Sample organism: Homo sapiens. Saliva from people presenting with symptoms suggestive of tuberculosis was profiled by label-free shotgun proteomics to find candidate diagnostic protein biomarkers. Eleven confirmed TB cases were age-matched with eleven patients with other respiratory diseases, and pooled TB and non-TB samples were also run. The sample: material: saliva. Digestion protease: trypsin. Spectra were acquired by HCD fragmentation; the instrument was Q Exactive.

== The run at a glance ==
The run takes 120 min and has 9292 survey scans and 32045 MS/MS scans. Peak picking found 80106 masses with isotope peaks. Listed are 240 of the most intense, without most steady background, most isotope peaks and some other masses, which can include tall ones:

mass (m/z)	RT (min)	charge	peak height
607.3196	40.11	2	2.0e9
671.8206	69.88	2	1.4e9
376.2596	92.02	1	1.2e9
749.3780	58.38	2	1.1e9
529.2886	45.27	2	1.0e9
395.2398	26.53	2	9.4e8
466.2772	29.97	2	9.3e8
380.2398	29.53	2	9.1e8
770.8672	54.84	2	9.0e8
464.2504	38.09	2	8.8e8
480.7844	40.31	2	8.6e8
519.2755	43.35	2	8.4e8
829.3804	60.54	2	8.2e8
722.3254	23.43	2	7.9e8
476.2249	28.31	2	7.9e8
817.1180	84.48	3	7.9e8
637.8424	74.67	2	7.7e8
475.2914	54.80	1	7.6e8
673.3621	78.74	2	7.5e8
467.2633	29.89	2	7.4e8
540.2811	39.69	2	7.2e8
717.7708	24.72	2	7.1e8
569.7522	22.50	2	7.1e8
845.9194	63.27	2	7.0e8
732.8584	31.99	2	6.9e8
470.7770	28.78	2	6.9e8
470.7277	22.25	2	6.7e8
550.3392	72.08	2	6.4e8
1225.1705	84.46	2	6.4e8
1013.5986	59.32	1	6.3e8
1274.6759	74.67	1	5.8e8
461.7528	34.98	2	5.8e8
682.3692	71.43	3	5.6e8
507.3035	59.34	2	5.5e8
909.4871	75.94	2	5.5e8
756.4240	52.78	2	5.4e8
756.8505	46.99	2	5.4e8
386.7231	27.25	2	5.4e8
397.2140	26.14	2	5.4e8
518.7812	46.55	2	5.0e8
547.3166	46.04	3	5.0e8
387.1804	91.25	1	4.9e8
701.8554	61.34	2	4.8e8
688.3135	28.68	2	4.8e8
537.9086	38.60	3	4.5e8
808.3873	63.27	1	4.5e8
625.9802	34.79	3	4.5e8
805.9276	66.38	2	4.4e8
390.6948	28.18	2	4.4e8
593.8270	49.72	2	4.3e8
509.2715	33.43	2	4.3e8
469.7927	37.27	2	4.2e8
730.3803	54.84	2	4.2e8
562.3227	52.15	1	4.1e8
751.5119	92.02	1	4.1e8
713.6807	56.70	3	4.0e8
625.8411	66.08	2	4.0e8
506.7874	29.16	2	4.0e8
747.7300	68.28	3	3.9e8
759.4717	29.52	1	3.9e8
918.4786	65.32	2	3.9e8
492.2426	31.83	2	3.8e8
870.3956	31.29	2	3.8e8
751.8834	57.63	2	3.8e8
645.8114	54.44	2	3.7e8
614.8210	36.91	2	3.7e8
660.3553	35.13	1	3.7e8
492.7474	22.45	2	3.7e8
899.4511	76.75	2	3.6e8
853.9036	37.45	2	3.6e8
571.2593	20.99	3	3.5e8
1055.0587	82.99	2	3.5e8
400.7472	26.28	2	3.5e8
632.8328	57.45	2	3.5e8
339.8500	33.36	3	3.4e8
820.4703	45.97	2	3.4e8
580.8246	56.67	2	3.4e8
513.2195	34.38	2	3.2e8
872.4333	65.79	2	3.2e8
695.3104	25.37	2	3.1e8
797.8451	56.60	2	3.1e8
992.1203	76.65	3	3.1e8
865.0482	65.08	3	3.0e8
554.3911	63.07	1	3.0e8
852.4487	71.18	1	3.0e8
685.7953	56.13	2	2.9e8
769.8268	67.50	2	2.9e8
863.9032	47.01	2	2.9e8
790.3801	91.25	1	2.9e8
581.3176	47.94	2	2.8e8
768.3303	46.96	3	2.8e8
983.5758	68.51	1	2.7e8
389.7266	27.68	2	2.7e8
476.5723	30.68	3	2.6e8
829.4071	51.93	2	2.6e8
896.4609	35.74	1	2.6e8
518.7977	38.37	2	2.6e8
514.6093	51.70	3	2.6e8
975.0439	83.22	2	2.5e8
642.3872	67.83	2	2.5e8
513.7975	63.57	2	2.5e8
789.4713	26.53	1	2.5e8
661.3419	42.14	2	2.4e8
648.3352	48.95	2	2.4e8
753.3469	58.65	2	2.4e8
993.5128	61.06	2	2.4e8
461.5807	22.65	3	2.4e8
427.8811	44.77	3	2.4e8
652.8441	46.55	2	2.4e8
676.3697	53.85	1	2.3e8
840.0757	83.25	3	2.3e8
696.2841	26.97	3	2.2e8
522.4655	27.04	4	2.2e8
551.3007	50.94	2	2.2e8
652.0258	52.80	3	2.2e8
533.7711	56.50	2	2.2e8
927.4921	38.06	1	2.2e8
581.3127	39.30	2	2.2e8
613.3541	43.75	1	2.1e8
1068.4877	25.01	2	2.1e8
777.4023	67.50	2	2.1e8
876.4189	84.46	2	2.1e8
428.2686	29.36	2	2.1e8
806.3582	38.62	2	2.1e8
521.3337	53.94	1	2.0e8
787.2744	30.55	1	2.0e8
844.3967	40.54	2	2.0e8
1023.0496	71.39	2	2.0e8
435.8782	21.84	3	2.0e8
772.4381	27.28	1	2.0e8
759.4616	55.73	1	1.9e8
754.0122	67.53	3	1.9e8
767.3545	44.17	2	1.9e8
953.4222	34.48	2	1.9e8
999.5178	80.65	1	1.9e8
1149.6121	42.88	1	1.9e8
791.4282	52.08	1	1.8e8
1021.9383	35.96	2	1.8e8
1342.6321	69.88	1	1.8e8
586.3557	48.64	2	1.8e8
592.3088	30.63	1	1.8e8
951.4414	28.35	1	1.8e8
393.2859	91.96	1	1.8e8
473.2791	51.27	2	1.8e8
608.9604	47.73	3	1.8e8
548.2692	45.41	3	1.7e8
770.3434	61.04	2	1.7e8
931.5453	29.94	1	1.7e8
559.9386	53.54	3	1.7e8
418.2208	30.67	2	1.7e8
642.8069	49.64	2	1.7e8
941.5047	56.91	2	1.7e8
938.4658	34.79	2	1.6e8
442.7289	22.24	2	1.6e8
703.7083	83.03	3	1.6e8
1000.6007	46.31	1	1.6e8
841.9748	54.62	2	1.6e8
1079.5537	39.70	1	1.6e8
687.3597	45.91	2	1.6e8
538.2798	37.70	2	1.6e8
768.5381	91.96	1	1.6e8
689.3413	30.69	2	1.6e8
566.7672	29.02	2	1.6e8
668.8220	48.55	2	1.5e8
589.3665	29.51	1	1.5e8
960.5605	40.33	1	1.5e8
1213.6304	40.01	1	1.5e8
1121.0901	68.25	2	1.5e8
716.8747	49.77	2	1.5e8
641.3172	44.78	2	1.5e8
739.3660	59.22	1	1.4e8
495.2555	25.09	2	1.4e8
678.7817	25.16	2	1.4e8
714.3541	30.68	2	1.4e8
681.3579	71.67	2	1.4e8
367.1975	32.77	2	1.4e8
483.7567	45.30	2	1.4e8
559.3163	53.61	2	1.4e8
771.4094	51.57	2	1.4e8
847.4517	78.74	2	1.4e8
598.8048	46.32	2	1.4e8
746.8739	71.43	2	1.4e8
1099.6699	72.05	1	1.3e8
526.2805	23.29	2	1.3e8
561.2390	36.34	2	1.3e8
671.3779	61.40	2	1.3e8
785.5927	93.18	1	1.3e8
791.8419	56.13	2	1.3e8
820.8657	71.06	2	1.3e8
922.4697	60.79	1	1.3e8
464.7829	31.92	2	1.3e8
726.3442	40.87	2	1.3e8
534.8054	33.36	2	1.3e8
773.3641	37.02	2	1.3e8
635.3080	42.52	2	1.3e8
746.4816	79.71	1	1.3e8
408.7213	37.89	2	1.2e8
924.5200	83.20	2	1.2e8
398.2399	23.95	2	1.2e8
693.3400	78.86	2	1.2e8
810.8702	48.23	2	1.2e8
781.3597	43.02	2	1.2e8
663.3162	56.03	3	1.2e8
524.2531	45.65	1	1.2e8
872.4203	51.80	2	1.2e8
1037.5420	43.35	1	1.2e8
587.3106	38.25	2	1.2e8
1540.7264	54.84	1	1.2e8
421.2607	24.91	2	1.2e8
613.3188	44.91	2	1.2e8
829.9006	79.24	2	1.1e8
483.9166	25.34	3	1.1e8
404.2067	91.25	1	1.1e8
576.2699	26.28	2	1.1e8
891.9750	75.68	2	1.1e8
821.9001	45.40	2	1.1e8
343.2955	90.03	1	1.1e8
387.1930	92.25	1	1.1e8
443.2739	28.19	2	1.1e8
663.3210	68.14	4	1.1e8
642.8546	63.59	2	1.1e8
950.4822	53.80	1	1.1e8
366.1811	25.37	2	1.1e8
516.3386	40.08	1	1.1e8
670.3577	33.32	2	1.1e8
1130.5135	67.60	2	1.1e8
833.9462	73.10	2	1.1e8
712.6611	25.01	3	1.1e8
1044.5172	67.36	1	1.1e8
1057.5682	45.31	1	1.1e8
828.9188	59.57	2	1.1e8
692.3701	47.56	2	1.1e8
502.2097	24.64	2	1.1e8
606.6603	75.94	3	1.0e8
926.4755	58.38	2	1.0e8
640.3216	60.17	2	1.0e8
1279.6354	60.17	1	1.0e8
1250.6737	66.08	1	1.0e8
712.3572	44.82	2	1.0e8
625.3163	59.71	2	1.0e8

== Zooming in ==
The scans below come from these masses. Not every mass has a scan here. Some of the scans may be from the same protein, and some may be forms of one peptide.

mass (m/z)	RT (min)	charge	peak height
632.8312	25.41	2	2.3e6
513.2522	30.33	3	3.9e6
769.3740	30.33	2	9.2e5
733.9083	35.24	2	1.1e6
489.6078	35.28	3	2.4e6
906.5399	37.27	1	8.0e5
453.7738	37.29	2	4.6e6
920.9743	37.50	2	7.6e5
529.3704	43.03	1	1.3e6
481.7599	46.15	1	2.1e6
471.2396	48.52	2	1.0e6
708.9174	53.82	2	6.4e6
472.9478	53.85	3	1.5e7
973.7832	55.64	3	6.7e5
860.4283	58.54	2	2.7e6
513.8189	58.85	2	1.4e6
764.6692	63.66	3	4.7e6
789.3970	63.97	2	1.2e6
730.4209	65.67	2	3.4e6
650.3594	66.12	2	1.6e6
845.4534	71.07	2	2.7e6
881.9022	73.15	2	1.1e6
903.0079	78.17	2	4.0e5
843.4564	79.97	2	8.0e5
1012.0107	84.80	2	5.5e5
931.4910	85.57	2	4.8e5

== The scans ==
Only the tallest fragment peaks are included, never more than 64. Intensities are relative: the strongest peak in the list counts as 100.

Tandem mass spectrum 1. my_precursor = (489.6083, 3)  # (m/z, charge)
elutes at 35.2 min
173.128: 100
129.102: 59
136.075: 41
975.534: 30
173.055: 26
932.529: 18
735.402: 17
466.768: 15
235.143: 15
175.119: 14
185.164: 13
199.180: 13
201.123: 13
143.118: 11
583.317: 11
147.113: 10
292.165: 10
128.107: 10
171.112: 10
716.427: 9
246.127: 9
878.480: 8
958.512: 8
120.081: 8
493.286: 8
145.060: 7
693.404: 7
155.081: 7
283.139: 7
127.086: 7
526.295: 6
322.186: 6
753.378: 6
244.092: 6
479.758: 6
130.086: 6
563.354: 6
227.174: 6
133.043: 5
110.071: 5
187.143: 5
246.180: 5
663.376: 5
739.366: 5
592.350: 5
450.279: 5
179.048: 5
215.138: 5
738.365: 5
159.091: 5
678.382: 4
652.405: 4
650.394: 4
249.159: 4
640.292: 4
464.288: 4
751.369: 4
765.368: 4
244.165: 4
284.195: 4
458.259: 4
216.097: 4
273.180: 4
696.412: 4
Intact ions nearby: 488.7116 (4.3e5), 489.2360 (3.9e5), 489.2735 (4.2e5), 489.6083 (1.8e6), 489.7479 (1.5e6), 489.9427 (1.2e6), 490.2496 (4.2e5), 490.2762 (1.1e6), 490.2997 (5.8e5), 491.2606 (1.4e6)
Possible peptides: {"SIYKPGQTVK[Carbamyl]FR": "good"}
Annotation: imm. F = 120.081, imm. Y = 136.075, a2 = 173.128, y1 = 175.119, b2 = 201.123, int PGQ = 283.139, y2 = 322.186, y8-NH3++ = 479.758, y3 = 493.286, y4 = 592.350, y5 = 693.404, y7 = 878.480, y8-NH3 = 958.512, y8 = 975.534

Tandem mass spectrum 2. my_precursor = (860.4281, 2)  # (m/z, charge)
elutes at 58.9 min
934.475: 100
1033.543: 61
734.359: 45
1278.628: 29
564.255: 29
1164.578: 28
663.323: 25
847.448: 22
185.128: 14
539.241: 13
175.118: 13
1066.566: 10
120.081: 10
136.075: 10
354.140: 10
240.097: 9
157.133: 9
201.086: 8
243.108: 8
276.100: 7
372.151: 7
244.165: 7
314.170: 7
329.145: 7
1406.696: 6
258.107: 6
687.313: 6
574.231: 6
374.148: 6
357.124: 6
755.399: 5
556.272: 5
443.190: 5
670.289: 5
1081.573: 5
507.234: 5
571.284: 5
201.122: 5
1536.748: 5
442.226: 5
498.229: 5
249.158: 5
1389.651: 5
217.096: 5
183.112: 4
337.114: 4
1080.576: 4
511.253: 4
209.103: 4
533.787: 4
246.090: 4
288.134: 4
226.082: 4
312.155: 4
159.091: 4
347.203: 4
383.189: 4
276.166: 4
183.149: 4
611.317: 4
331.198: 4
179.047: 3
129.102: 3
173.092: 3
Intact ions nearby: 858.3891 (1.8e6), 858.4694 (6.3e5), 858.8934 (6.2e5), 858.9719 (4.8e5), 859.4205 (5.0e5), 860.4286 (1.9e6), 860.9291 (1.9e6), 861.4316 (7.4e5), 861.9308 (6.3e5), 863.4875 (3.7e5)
Possible peptides: {"IAEQNMVSIAVGC[Carbamidomethyl]ATR": "firm"}
Annotation: a2 = 157.133, int AT = 173.092, y1 = 175.118, int SI-H2O = 183.112, b2 = 185.128, int AE = 201.086, int SI = 201.122, int EQ-H2O = 240.097, int QN = 243.108, int NM = 246.090, int EQ = 258.107, y2 = 276.166, b3 = 314.170, int AEQ = 329.145, y3 = 347.203, int EQN-H2O = 354.140, int EQN = 372.151, int QNM = 374.148, b4 = 442.226, int AEQN = 443.190, y4 = 507.234, b5-NH3 = 539.241, b5 = 556.272, y5 = 564.255, y6 = 663.323, b6-NH3 = 670.289, b6 = 687.313, y7 = 734.359, y8 = 847.448, y9 = 934.475, y10 = 1033.543, y11 = 1164.578, y12 = 1278.628, y13-NH3 = 1389.651, y13 = 1406.696

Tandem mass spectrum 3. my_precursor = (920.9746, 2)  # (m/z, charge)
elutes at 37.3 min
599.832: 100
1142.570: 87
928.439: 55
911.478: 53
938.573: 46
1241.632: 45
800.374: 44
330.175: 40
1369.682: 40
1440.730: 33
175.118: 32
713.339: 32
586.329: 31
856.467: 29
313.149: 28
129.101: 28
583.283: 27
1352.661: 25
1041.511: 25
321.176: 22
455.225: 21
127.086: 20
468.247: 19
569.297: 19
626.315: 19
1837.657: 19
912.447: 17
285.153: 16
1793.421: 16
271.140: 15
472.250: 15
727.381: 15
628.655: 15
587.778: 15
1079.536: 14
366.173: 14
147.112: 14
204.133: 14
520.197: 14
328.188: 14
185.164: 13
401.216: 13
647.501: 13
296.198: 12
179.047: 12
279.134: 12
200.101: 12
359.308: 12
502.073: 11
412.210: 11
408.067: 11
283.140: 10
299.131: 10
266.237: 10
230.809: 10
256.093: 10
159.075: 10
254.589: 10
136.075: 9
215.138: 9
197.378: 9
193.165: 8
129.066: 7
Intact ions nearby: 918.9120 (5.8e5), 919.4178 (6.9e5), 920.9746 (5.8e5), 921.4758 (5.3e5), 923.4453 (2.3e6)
Possible peptides: {"TGK[Carbamyl]AAQVTIQSSGTFSSK": "good"}
Annotation: y1-H2O = 129.101, y1 = 147.112, b2 = 159.075, int AQ = 200.101, int TI = 215.138, int AAQ = 271.140, b3-NH3 = 313.149, y3 = 321.176, b3 = 330.175, b4 = 401.216, b5-NH3 = 455.225, y4 = 468.247, b5 = 472.250, y5 = 569.297, b6-NH3 = 583.283, y6 = 626.315, y7 = 713.339, y8 = 800.374, precursor-NH3++ = 912.447, y9 = 928.439, y10 = 1041.511, y11 = 1142.570, y12 = 1241.632, y13-NH3 = 1352.661, y13 = 1369.682, y14 = 1440.730

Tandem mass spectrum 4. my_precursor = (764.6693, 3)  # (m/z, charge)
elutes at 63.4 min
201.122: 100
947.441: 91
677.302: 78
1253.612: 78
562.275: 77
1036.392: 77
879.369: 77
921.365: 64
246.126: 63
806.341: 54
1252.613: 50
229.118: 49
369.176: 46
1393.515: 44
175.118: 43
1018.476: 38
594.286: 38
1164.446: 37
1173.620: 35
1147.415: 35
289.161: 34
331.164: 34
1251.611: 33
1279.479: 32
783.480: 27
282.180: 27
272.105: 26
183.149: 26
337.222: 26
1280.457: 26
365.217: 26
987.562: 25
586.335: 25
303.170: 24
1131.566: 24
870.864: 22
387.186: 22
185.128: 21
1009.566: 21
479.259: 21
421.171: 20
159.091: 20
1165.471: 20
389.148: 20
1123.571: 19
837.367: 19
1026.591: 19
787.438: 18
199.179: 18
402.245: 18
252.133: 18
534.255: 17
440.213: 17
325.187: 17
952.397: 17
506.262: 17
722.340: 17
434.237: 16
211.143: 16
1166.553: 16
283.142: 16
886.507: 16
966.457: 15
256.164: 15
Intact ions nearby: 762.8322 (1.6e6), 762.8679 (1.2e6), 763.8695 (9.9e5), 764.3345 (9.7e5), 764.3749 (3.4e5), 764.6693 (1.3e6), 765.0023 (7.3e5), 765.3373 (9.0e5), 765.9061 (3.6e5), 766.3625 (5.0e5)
Possible peptides: {"DLTGFPGPLNDQDN[Deamidated]EDC[Carbamidomethyl]INR as its M+1 isotope": "good"}
Annotation: y1 = 175.118, int PL-CO = 183.149, a2 = 201.122, int PL = 211.143, b2 = 229.118, int PGP = 252.133, y2 = 289.161, int PLN = 325.187, int PGPL = 365.217, b4-H2O = 369.176, b4 = 387.186, int DC[Carbamidomethyl]I = 389.148, y3 = 402.245, int PLND = 440.213, int PGPLN = 479.259, a5 = 506.262, b5 = 534.255, y4 = 562.275, int PGPLND = 594.286, y5 = 677.302, y6 = 806.341, y15-NH3++ = 870.864, y15++ = 879.369, y7 = 921.365, y8 = 1036.392, y9-NH3 = 1147.415, y9 = 1164.446, y10 = 1279.479, y11 = 1393.515

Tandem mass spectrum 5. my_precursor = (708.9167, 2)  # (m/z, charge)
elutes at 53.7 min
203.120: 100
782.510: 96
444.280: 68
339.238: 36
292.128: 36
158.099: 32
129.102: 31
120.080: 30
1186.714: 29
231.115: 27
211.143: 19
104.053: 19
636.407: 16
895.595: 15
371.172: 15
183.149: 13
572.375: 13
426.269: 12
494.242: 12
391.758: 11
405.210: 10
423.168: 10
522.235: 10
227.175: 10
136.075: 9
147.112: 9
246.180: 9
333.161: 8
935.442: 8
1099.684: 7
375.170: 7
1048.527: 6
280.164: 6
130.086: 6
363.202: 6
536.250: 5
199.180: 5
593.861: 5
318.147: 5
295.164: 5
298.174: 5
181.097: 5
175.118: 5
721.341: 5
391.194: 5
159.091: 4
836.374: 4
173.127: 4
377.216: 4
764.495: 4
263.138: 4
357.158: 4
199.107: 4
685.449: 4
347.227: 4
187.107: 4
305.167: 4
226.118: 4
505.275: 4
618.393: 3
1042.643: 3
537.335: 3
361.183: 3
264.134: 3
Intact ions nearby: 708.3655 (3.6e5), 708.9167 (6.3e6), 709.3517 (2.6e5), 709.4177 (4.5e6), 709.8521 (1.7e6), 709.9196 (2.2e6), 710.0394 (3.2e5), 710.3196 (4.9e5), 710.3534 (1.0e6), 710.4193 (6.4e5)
Possible peptides: {"MVSGFIPLKPTVK": "firm"}
Annotation: imm. M = 104.053, imm. F = 120.080, y1-H2O = 129.102, y1-NH3 = 130.086, y1 = 147.112, int PT-H2O = 181.097, int IP-CO = 183.149, int VS = 187.107, int PT = 199.107, a2 = 203.120, int IP = 211.143, b2 = 231.115, y2 = 246.180, int PTV-H2O = 280.164, int SGF = 292.128, int PTV = 298.174, b3 = 318.147, int PLK = 339.238, y3 = 347.227, b4-H2O = 357.158, b4 = 375.170, int VSGF = 391.194, y7++ = 391.758, int SGFI = 405.210, y4-H2O = 426.269, y4 = 444.280, a5 = 494.242, b5 = 522.235, int PLKPT = 537.335, y5 = 572.375, y11++ = 593.861, int PLKPTV = 636.407, y7-H2O = 764.495, y7 = 782.510, y8 = 895.595, y10 = 1099.684, y11 = 1186.714

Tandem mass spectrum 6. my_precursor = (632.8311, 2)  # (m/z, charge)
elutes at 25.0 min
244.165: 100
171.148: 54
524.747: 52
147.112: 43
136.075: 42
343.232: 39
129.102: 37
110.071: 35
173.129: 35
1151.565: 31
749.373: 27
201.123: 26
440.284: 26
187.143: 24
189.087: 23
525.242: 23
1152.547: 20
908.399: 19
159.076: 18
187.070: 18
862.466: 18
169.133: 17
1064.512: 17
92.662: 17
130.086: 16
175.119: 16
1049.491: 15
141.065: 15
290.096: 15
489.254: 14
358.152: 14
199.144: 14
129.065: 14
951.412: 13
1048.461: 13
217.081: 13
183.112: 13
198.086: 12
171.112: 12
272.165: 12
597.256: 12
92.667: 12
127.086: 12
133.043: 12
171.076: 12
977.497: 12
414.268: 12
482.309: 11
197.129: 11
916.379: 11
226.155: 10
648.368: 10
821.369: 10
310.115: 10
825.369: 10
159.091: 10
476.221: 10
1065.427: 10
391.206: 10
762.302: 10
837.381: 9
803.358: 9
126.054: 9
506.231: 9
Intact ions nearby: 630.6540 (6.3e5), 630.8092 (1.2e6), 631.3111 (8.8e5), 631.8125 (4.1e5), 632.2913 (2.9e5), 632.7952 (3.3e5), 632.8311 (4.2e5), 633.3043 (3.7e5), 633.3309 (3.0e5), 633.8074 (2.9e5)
Possible peptides: {"ISSDLDGHPVPK": "firm"}
Annotation: imm. H = 110.071, y1-H2O = 129.102, y1-NH3 = 130.086, y1 = 147.112, a2 = 173.129, b2-H2O = 183.112, b2 = 201.123, y2-H2O = 226.155, y2 = 244.165, int SSD = 290.096, int DGH = 310.115, y3 = 343.232, int GHPV = 391.206, y4 = 440.284, y9++ = 489.254, b8 = 825.369, y8 = 862.466, y9 = 977.497, y11 = 1151.565

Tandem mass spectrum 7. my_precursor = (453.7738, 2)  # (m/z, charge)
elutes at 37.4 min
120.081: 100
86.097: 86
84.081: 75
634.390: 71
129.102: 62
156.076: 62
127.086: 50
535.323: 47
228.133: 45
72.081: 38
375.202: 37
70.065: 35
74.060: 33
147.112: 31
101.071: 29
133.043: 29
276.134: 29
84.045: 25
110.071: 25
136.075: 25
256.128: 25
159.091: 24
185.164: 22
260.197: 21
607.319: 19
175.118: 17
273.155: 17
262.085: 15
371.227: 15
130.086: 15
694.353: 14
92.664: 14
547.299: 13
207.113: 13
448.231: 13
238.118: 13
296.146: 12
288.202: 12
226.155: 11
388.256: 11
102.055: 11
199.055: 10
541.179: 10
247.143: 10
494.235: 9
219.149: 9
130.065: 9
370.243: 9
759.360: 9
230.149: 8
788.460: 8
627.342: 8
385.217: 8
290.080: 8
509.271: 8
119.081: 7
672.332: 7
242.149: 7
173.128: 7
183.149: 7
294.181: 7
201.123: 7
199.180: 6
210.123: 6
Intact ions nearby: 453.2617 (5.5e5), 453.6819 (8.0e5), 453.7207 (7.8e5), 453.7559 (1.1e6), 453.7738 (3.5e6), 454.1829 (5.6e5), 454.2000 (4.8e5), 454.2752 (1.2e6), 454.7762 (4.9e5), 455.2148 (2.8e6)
Possible peptides: {"TK[Carbamyl]VFQLK": "good"}
Annotation: imm. V = 72.081, a1 = 74.060, imm. Q-NH3 = 84.045, imm. K-NH3 = 84.081, imm. L/I = 86.097, imm. Q = 101.071, imm. F = 120.081, y1-H2O = 129.102, y1-NH3 = 130.086, y1 = 147.112, b2-NH3 = 256.128, y2 = 260.197, b2 = 273.155, y3-H2O = 370.243, y3-NH3 = 371.227, int VFQ = 375.202, y3 = 388.256, y4 = 535.323, y5 = 634.390, y6-NH3 = 788.460

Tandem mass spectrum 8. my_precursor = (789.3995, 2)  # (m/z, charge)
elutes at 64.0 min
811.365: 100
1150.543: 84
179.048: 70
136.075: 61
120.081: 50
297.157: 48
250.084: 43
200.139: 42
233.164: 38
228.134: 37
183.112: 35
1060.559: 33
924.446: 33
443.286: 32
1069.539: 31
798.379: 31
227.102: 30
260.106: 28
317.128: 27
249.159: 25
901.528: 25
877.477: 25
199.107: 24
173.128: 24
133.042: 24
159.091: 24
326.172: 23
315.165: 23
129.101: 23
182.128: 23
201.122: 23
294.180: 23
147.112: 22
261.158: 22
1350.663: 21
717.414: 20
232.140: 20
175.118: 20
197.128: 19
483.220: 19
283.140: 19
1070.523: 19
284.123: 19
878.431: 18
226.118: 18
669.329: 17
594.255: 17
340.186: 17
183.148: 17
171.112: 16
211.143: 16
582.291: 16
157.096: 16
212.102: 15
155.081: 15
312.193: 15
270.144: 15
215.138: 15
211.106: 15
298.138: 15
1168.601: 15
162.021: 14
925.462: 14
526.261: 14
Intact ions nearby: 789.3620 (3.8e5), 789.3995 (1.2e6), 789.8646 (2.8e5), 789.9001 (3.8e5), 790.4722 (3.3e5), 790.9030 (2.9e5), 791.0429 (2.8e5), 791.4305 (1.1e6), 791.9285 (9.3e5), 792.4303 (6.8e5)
Possible peptides: {"QVSLPELPGEYSMK": "good"}
Annotation: y1-H2O = 129.101, imm. Y = 136.075, y1 = 147.112, a2 = 200.139, b2-NH3 = 211.106, b2 = 228.134, int PGE = 284.123, b3-H2O = 297.157, b3-NH3 = 298.138, b3 = 315.165, int LPE = 340.186, y7 = 811.365, y8 = 924.446, y10 = 1150.543, y12 = 1350.663

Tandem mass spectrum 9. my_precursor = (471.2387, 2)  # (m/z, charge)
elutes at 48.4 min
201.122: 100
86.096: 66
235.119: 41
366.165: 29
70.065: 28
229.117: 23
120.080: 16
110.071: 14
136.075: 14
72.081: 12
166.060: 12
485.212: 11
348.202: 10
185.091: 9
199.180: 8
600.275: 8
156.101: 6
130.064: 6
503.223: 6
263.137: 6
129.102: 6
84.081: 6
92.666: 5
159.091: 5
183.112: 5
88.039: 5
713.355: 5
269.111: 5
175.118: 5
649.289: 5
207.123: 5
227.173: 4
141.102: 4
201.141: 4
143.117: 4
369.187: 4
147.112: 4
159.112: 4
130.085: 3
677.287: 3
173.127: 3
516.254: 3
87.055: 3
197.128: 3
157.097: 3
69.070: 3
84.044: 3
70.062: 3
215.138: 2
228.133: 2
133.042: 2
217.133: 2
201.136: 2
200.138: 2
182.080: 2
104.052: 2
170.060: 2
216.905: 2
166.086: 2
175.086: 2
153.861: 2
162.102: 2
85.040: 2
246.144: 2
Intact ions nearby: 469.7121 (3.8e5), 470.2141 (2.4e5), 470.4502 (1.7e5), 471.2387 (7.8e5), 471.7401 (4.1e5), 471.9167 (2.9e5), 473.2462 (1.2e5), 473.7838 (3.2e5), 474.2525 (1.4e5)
Possible peptides: {"DIIPHPSY": "firm"}
Annotation: imm. P = 70.065, imm. L/I = 86.096, a1 = 88.039, imm. H = 110.071, imm. Y = 136.075, int PS-CO = 157.097, y1 = 182.080, int PS = 185.091, int II-CO = 199.180, a2 = 201.122, int PH-CO = 207.123, int II = 227.173, b2 = 229.117, int PH = 235.119, y2 = 269.111, int IPH = 348.202, y3 = 366.165, y4-H2O = 485.212, y4 = 503.223, y5 = 600.275, y6 = 713.355

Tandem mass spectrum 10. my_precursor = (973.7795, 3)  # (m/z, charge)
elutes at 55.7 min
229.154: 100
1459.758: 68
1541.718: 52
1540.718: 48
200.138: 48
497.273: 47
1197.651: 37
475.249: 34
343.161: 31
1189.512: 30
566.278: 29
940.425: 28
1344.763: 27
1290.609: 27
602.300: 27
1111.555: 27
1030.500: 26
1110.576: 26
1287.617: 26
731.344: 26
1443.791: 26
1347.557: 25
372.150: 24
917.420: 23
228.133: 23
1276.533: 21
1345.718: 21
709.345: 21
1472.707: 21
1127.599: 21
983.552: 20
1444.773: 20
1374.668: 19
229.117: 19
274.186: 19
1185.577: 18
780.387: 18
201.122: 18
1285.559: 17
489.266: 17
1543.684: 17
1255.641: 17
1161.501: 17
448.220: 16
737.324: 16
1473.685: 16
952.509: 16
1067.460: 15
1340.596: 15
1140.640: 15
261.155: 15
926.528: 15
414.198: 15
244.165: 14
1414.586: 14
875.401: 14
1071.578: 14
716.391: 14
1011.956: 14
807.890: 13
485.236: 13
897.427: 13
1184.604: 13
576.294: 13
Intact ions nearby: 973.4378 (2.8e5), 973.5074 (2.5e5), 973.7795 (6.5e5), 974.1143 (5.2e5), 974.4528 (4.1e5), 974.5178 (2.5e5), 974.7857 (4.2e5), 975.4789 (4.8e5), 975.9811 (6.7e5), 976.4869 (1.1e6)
Possible peptides: {"NIDAKPEEPHFVQEDMVC[Carbamidomethyl]AGYVEGGK": "firm"}
Annotation: a2 = 200.138, b2 = 228.133, y3 = 261.155, b3 = 343.161, b4 = 414.198, y5 = 489.266, b10++ = 566.278, y7 = 709.345, int PEEPHF = 737.324, y8 = 780.387, b15++ = 875.401, b8 = 897.427, y9 = 940.425, y18++ = 1011.956, y19-H2O++ = 1067.460, y21++ = 1189.512, y12 = 1285.559, y13 = 1414.586

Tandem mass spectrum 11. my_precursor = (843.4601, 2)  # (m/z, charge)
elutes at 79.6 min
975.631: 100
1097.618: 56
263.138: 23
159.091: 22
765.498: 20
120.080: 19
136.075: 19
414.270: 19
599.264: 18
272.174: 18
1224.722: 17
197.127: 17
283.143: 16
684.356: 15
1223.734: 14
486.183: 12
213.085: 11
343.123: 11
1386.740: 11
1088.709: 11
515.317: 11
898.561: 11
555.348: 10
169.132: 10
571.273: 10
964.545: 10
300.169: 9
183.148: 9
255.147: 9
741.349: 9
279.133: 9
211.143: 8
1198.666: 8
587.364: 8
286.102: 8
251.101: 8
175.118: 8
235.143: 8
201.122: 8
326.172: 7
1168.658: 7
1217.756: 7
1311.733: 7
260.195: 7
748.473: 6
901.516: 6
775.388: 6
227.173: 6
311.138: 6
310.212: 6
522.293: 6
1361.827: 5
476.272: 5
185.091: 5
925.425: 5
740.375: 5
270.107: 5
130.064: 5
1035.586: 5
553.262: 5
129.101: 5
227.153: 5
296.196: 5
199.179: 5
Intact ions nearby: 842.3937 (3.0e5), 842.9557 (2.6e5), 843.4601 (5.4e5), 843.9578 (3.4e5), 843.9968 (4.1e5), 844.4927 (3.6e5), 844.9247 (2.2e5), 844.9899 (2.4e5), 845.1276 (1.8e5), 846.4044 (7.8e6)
Possible peptides: {"WLSMAPVSWITPGLK": "firm"}
Annotation: y1-H2O = 129.101, imm. W = 159.091, y2 = 260.195, a2 = 272.174, b2 = 300.169, y4 = 414.270, y5 = 515.317, b5-H2O = 571.273, y8 = 901.516, y10 = 1097.618, y11 = 1168.658, y13 = 1386.740

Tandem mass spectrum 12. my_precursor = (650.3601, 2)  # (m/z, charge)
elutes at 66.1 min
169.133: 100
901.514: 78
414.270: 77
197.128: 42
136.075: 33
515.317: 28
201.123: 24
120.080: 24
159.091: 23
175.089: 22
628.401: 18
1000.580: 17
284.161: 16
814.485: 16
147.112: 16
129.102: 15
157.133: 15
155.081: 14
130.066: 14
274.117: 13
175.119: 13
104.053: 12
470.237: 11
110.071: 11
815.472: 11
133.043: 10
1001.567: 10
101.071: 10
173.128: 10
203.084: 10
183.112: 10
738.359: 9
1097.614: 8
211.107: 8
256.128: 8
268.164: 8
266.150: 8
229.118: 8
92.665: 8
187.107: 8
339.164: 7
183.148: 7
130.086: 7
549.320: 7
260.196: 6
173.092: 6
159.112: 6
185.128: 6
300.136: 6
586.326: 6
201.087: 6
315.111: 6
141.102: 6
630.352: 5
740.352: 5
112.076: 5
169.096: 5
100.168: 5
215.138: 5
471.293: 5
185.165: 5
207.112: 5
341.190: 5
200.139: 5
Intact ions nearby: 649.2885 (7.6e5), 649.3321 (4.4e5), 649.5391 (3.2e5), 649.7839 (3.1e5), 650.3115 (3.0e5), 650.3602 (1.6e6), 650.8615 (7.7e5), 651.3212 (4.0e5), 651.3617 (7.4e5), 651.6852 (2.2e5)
Against scan 11, this peptide measures about 386.20 Da lighter. Recurring here: that scan's y2, y4, y5 and y8.
Possible peptides: {"MAPVSWITPGLK": "firm"}
Annotation: imm. M = 104.053, y1-H2O = 129.102, y1-NH3 = 130.086, y1 = 147.112, imm. W = 159.091, a2 = 175.089, b2 = 203.084, int TPG = 256.128, y2 = 260.196, int PVS-H2O = 266.150, int APV = 268.164, int PVS = 284.161, b3 = 300.136, y4 = 414.270, int PVSW = 470.237, y5 = 515.317, y10++ = 549.320, y6 = 628.401, y7 = 814.485, y8 = 901.514, y9 = 1000.580

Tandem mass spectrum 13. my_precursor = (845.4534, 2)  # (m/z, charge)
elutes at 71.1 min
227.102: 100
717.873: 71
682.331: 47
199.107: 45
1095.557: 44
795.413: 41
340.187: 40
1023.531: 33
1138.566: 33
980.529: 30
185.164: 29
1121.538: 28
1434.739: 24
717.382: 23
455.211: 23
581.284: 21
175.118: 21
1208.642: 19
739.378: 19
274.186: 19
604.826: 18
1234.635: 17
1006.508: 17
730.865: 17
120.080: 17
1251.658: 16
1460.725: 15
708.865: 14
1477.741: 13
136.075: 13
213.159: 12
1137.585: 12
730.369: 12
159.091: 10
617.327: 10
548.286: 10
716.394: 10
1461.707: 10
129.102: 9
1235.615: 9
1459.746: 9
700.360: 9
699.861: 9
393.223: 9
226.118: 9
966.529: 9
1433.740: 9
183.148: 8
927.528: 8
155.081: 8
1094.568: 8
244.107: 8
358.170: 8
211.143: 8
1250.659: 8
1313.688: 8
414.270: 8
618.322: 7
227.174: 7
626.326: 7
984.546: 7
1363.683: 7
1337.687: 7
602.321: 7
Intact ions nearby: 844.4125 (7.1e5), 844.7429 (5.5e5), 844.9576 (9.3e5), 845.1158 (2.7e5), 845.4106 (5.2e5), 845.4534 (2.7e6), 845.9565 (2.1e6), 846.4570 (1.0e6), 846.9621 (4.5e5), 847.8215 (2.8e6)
Possible peptides: unidentified

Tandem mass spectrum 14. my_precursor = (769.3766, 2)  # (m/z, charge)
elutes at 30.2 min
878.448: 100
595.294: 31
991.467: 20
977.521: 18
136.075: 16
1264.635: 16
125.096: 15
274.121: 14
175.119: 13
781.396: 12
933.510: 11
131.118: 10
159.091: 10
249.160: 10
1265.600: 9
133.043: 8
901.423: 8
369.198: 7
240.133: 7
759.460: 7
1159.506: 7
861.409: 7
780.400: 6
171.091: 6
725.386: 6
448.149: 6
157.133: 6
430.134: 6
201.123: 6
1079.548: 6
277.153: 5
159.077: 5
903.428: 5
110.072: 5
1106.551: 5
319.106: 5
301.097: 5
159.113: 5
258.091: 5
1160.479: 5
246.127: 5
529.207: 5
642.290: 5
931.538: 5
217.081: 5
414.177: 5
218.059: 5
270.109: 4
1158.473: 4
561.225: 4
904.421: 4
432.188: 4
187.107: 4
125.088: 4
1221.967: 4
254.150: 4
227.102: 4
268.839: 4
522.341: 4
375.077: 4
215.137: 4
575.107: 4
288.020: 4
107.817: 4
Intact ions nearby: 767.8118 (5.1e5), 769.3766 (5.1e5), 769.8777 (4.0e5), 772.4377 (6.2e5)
Possible peptides: {"LC[Carbamidomethyl]GTEVPSVPEHGR": "firm"}
Annotation: imm. H = 110.072, imm. C(cam) = 133.043, int GT = 159.077, int SV-CO = 159.113, y1 = 175.119, int SV = 187.107, int C[Carbamidomethyl]G = 218.059, int PE = 227.102, a2 = 246.127, b2 = 274.121, int C[Carbamidomethyl]GT-H2O = 301.097, int C[Carbamidomethyl]GT = 319.106, y3 = 369.198, b4-H2O = 414.177, b4 = 432.188, int C[Carbamidomethyl]GTE = 448.149, b5 = 561.225, y5 = 595.294, b6-H2O = 642.290, y7 = 781.396, y8-NH3 = 861.409, y8 = 878.448, y9 = 977.521, y10 = 1106.551, y12 = 1264.635

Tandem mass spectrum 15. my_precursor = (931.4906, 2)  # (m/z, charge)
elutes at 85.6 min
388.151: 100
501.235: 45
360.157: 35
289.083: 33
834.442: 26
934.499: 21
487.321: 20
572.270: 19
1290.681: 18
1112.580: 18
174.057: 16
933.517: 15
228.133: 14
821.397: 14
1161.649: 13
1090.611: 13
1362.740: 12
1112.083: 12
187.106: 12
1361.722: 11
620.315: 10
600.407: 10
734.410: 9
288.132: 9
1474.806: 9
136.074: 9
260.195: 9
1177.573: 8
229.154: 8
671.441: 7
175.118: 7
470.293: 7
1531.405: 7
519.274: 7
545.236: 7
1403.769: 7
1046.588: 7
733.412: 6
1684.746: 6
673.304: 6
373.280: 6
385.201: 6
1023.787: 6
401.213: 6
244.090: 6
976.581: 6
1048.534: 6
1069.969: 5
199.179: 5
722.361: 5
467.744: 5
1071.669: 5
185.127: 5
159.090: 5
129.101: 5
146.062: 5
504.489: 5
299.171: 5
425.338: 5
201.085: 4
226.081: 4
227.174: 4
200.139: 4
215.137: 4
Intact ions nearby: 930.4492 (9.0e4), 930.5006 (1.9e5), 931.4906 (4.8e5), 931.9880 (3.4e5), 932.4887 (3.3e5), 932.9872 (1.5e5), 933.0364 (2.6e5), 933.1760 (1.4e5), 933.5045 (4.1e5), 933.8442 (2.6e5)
Possible peptides: {"[Acetyl]-MDVLAEANGTFALNLLK": "firm"}
Annotation: y1-H2O = 129.101, a1 = 146.062, b1 = 174.057, int LA = 185.127, int LL-CO = 199.179, int LN-CO = 200.139, int AE = 201.085, int LL = 227.174, int LN = 228.133, y2 = 260.195, b2 = 289.083, int ALN = 299.171, a3 = 360.157, y3 = 373.280, b3 = 388.151, y4-NH3 = 470.293, y4 = 487.321, b4 = 501.235, b5 = 572.270, y5 = 600.407, y6 = 671.441, y9 = 976.581, y10 = 1090.611, y11 = 1161.649, y12 = 1290.681, y13 = 1361.722, y14 = 1474.806

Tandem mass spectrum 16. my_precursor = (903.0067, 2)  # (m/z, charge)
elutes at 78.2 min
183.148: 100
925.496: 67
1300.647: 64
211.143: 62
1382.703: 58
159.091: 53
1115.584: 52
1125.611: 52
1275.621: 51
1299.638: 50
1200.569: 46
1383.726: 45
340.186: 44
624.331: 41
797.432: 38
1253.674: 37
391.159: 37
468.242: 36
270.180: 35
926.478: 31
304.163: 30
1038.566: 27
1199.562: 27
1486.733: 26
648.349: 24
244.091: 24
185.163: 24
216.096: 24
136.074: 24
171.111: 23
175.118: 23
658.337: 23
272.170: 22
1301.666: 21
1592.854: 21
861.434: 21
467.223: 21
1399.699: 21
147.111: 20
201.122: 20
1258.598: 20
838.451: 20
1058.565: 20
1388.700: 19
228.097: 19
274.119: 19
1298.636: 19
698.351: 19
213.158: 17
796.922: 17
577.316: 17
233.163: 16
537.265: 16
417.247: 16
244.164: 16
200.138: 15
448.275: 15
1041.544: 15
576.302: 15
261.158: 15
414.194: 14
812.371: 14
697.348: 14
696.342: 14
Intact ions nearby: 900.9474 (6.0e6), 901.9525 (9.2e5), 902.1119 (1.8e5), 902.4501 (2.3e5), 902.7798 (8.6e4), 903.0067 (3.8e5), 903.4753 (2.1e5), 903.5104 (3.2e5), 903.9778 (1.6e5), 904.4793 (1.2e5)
Possible peptides: {"VLPIEQSLSTLYQSVK": "firm"}
Annotation: imm. Y = 136.074, y1 = 147.111, a2 = 185.163, b2 = 213.158, int PIE = 340.186, int PIEQ = 468.242, y5 = 624.331, y14++ = 796.922, y7 = 838.451, y8 = 925.496, y9 = 1038.566, y10 = 1125.611, y11 = 1253.674, y12 = 1382.703, y14 = 1592.854

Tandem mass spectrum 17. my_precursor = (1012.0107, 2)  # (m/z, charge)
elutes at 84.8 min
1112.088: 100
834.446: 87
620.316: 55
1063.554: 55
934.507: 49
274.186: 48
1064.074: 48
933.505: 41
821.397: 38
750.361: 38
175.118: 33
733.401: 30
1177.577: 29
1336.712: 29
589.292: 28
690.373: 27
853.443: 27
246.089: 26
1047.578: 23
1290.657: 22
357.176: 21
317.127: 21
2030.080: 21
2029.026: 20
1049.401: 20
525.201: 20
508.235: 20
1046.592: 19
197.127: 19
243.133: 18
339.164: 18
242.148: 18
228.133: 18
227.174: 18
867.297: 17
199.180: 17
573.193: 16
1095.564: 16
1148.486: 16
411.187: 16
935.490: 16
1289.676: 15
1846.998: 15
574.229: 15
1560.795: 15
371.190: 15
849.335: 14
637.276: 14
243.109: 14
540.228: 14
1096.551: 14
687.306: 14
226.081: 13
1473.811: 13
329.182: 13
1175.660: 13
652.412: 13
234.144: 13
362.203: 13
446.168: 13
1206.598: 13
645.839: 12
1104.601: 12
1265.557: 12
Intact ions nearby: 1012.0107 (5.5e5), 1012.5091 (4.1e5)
Possible peptides: {"NMAEQIIQEIYSQIQSK": "good"}
Annotation: y2 = 234.144, b2 = 246.089, b3 = 317.127, y3 = 362.203, b4 = 446.168, b5 = 574.229, b6 = 687.306, y6 = 690.373, y7 = 853.443, y9 = 1095.564, y10-NH3 = 1206.598, y11 = 1336.712

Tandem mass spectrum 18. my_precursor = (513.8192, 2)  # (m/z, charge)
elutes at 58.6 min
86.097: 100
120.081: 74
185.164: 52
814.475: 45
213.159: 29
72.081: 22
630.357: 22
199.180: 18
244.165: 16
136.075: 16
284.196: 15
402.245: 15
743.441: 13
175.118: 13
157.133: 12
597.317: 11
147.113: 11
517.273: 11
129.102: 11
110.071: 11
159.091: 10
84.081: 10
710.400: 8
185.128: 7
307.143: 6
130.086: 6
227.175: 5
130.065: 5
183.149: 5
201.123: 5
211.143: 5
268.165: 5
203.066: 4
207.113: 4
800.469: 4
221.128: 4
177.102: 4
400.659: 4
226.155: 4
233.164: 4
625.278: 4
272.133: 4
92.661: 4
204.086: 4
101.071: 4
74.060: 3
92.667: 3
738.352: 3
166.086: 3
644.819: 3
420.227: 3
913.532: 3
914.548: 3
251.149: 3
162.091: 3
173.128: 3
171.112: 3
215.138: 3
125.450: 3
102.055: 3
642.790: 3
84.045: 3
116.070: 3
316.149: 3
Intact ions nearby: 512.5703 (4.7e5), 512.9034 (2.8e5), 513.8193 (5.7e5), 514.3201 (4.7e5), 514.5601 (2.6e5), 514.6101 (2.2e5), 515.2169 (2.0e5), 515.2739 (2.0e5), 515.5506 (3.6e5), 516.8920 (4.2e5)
Possible peptides: {"LVAILDINR": "firm"}
Annotation: imm. V = 72.081, imm. L/I = 86.097, int AI-CO = 157.133, int VA = 171.112, y1 = 175.118, int AI = 185.128, a2 = 185.164, int IL-CO = 199.180, b2 = 213.159, int IL = 227.175, y2-NH3 = 272.133, b3 = 284.196, y3 = 402.245, y4 = 517.273, y5 = 630.357, y6 = 743.441, y7 = 814.475

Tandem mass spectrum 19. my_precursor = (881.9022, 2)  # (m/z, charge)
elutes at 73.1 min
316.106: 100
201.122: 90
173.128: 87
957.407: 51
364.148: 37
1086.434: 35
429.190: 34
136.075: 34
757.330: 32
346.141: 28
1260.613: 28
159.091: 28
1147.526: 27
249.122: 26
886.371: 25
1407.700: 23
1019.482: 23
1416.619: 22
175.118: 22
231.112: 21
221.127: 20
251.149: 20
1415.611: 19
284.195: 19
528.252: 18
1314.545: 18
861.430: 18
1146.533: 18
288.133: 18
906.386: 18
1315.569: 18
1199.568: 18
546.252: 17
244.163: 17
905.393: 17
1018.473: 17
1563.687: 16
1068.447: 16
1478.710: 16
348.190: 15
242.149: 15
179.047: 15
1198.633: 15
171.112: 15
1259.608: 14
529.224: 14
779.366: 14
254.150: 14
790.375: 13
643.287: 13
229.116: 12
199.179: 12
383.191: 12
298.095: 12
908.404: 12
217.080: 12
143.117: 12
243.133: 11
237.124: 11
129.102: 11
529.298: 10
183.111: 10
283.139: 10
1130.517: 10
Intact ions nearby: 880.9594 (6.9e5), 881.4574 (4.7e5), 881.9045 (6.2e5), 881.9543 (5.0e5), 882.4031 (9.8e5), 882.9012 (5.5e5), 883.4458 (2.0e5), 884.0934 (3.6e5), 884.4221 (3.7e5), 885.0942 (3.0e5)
Possible peptides: {"SLFTDLEAENDVLHC[Carbamidomethyl]": "firm"}
Annotation: a2 = 173.128, y1 = 179.047, b2-H2O = 183.111, b2 = 201.122, int TD = 217.080, int FT-CO = 221.127, int DL = 229.116, int FT-H2O = 231.112, int LE = 243.133, int FT = 249.122, int LH = 251.149, y2-H2O = 298.095, y2 = 316.106, int FTD-H2O = 346.141, b3 = 348.190, int FTD = 364.148, y3 = 429.190, y4 = 528.252, b5-H2O = 546.252, y5 = 643.287, y6 = 757.330, y7 = 886.371, y8 = 957.407, y9-H2O = 1068.447, y9 = 1086.434, y11 = 1314.545, y12 = 1415.611, y12 isotope = 1416.619

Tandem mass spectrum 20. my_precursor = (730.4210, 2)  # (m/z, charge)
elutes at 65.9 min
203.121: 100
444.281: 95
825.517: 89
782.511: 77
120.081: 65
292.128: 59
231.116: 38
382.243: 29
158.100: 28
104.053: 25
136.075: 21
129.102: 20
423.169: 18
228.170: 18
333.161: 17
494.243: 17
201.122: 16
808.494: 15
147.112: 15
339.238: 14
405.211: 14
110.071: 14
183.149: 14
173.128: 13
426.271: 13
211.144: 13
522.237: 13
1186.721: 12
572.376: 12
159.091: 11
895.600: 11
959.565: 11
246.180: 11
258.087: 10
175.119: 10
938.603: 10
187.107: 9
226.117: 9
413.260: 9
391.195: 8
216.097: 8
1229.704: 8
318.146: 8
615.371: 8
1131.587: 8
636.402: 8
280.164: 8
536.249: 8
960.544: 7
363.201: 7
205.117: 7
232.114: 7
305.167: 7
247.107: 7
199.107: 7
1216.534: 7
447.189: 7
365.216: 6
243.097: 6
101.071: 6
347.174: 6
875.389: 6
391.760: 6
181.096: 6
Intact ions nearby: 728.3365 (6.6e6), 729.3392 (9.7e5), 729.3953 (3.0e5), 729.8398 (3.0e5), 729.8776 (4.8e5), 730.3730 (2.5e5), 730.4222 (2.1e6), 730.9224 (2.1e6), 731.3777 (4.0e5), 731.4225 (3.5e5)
Compared with scan 5, this peptide measures about 43.01 Da heavier. Shared peaks include that scan's b2, b3, b5, y1, y2 and y4. Moved by the same mass, divided by the ion's charge: scan 5's y5 to 615.371, y7 to 825.517, y7++ to 413.260, y8 to 938.603, y11 to 1229.704.
Possible peptides: {"MVSGFIPLK[Carbamyl]PTVK": "fair"}
Annotation: imm. M = 104.053, imm. F = 120.081, y1-H2O = 129.102, y1 = 147.112, int TV-CO = 173.128, int PT-H2O = 181.096, int IP-CO = 183.149, int VS = 187.107, int PT = 199.107, int TV = 201.122, a2 = 203.121, int IP = 211.144, y2-H2O = 228.170, b2 = 231.116, y2 = 246.180, int SGF = 292.128, b3 = 318.146, int PLK[Carbamyl] = 382.243, int VSGF = 391.195, int SGFI = 405.211, y7++ = 413.260, y4-H2O = 426.271, y4 = 444.281, a5 = 494.243, b5 = 522.237, y5 = 615.371, y7-NH3 = 808.494, y7 = 825.517, y8 = 938.603, y11 = 1229.704

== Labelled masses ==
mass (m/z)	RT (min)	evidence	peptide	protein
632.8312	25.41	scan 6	ISSDLDGHPVPK	TKT
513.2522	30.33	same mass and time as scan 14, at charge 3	LC[Carbamidomethyl]GTEVPSVPEHGR	A2M
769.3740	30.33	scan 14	LC[Carbamidomethyl]GTEVPSVPEHGR	A2M
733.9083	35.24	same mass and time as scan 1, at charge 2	SIYKPGQTVK[Carbamyl]FR	A2M
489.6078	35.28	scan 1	SIYKPGQTVK[Carbamyl]FR	A2M
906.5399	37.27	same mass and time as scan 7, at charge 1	TK[Carbamyl]VFQLK	A2M
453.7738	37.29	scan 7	TK[Carbamyl]VFQLK	A2M
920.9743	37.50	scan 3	TGK[Carbamyl]AAQVTIQSSGTFSSK	A2M
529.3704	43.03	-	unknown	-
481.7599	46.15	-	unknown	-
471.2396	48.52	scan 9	DIIPHPSY	PRSS8
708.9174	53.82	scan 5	MVSGFIPLKPTVK	A2M (or a close relative)
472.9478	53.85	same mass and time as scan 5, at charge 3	MVSGFIPLKPTVK	A2M (or a close relative)
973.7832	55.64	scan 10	NIDAKPEEPHFVQEDMVC[Carbamidomethyl]AGYVEGGK	PRSS8
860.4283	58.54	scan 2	IAEQNMVSIAVGC[Carbamidomethyl]ATR	TKT
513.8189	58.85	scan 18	LVAILDINR	TKT
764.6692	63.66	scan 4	DLTGFPGPLNDQDN[Deamidated]EDC[Carbamidomethyl]INR as its M+1 isotope	A2M
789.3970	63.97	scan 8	QVSLPELPGEYSMK	A2M
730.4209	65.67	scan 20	MVSGFIPLK[Carbamyl]PTVK (uncertain)	A2M (or a close relative), if the peptide is right
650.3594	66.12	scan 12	MAPVSWITPGLK	A1BG
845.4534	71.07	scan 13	unknown	-
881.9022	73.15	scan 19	SLFTDLEAENDVLHC[Carbamidomethyl]	A2M
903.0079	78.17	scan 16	VLPIEQSLSTLYQSVK	PROM1
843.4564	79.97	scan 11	WLSMAPVSWITPGLK	A1BG
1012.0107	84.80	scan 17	NMAEQIIQEIYSQIQSK	TKT
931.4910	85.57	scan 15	[Acetyl]-MDVLAEANGTFALNLLK	SERPINB6

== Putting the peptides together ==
- Scans 1, 3, 4, 5, 7, 8, 14 and 19: 8 peptides of Alpha-2-macroglobulin (A2M, P01023). These scans cover residues 72-86, 136-147, 306-312, 626-645, 882-895, 1272-1289, 1302-1315 and 1385-1397 of its 1474 residues. 1 of the peptides could also come from a close relative. Scan 20 may belong here too.
- Scans 2, 6, 17 and 18: 4 peptides of Transketolase (TKT, P29401). These scans cover residues 103-114, 178-186, 265-281 and 364-379 of its 623 residues.
- Scans 9 and 10: 2 peptides of Prostasin (PRSS8, Q16651). These scans cover residues 119-126 and 206-231 of its 343 residues.
- Scans 11 and 12: 2 peptides of Alpha-1B-glycoprotein (A1BG, P04217). These scans cover residues 120-134 of its 495 residues.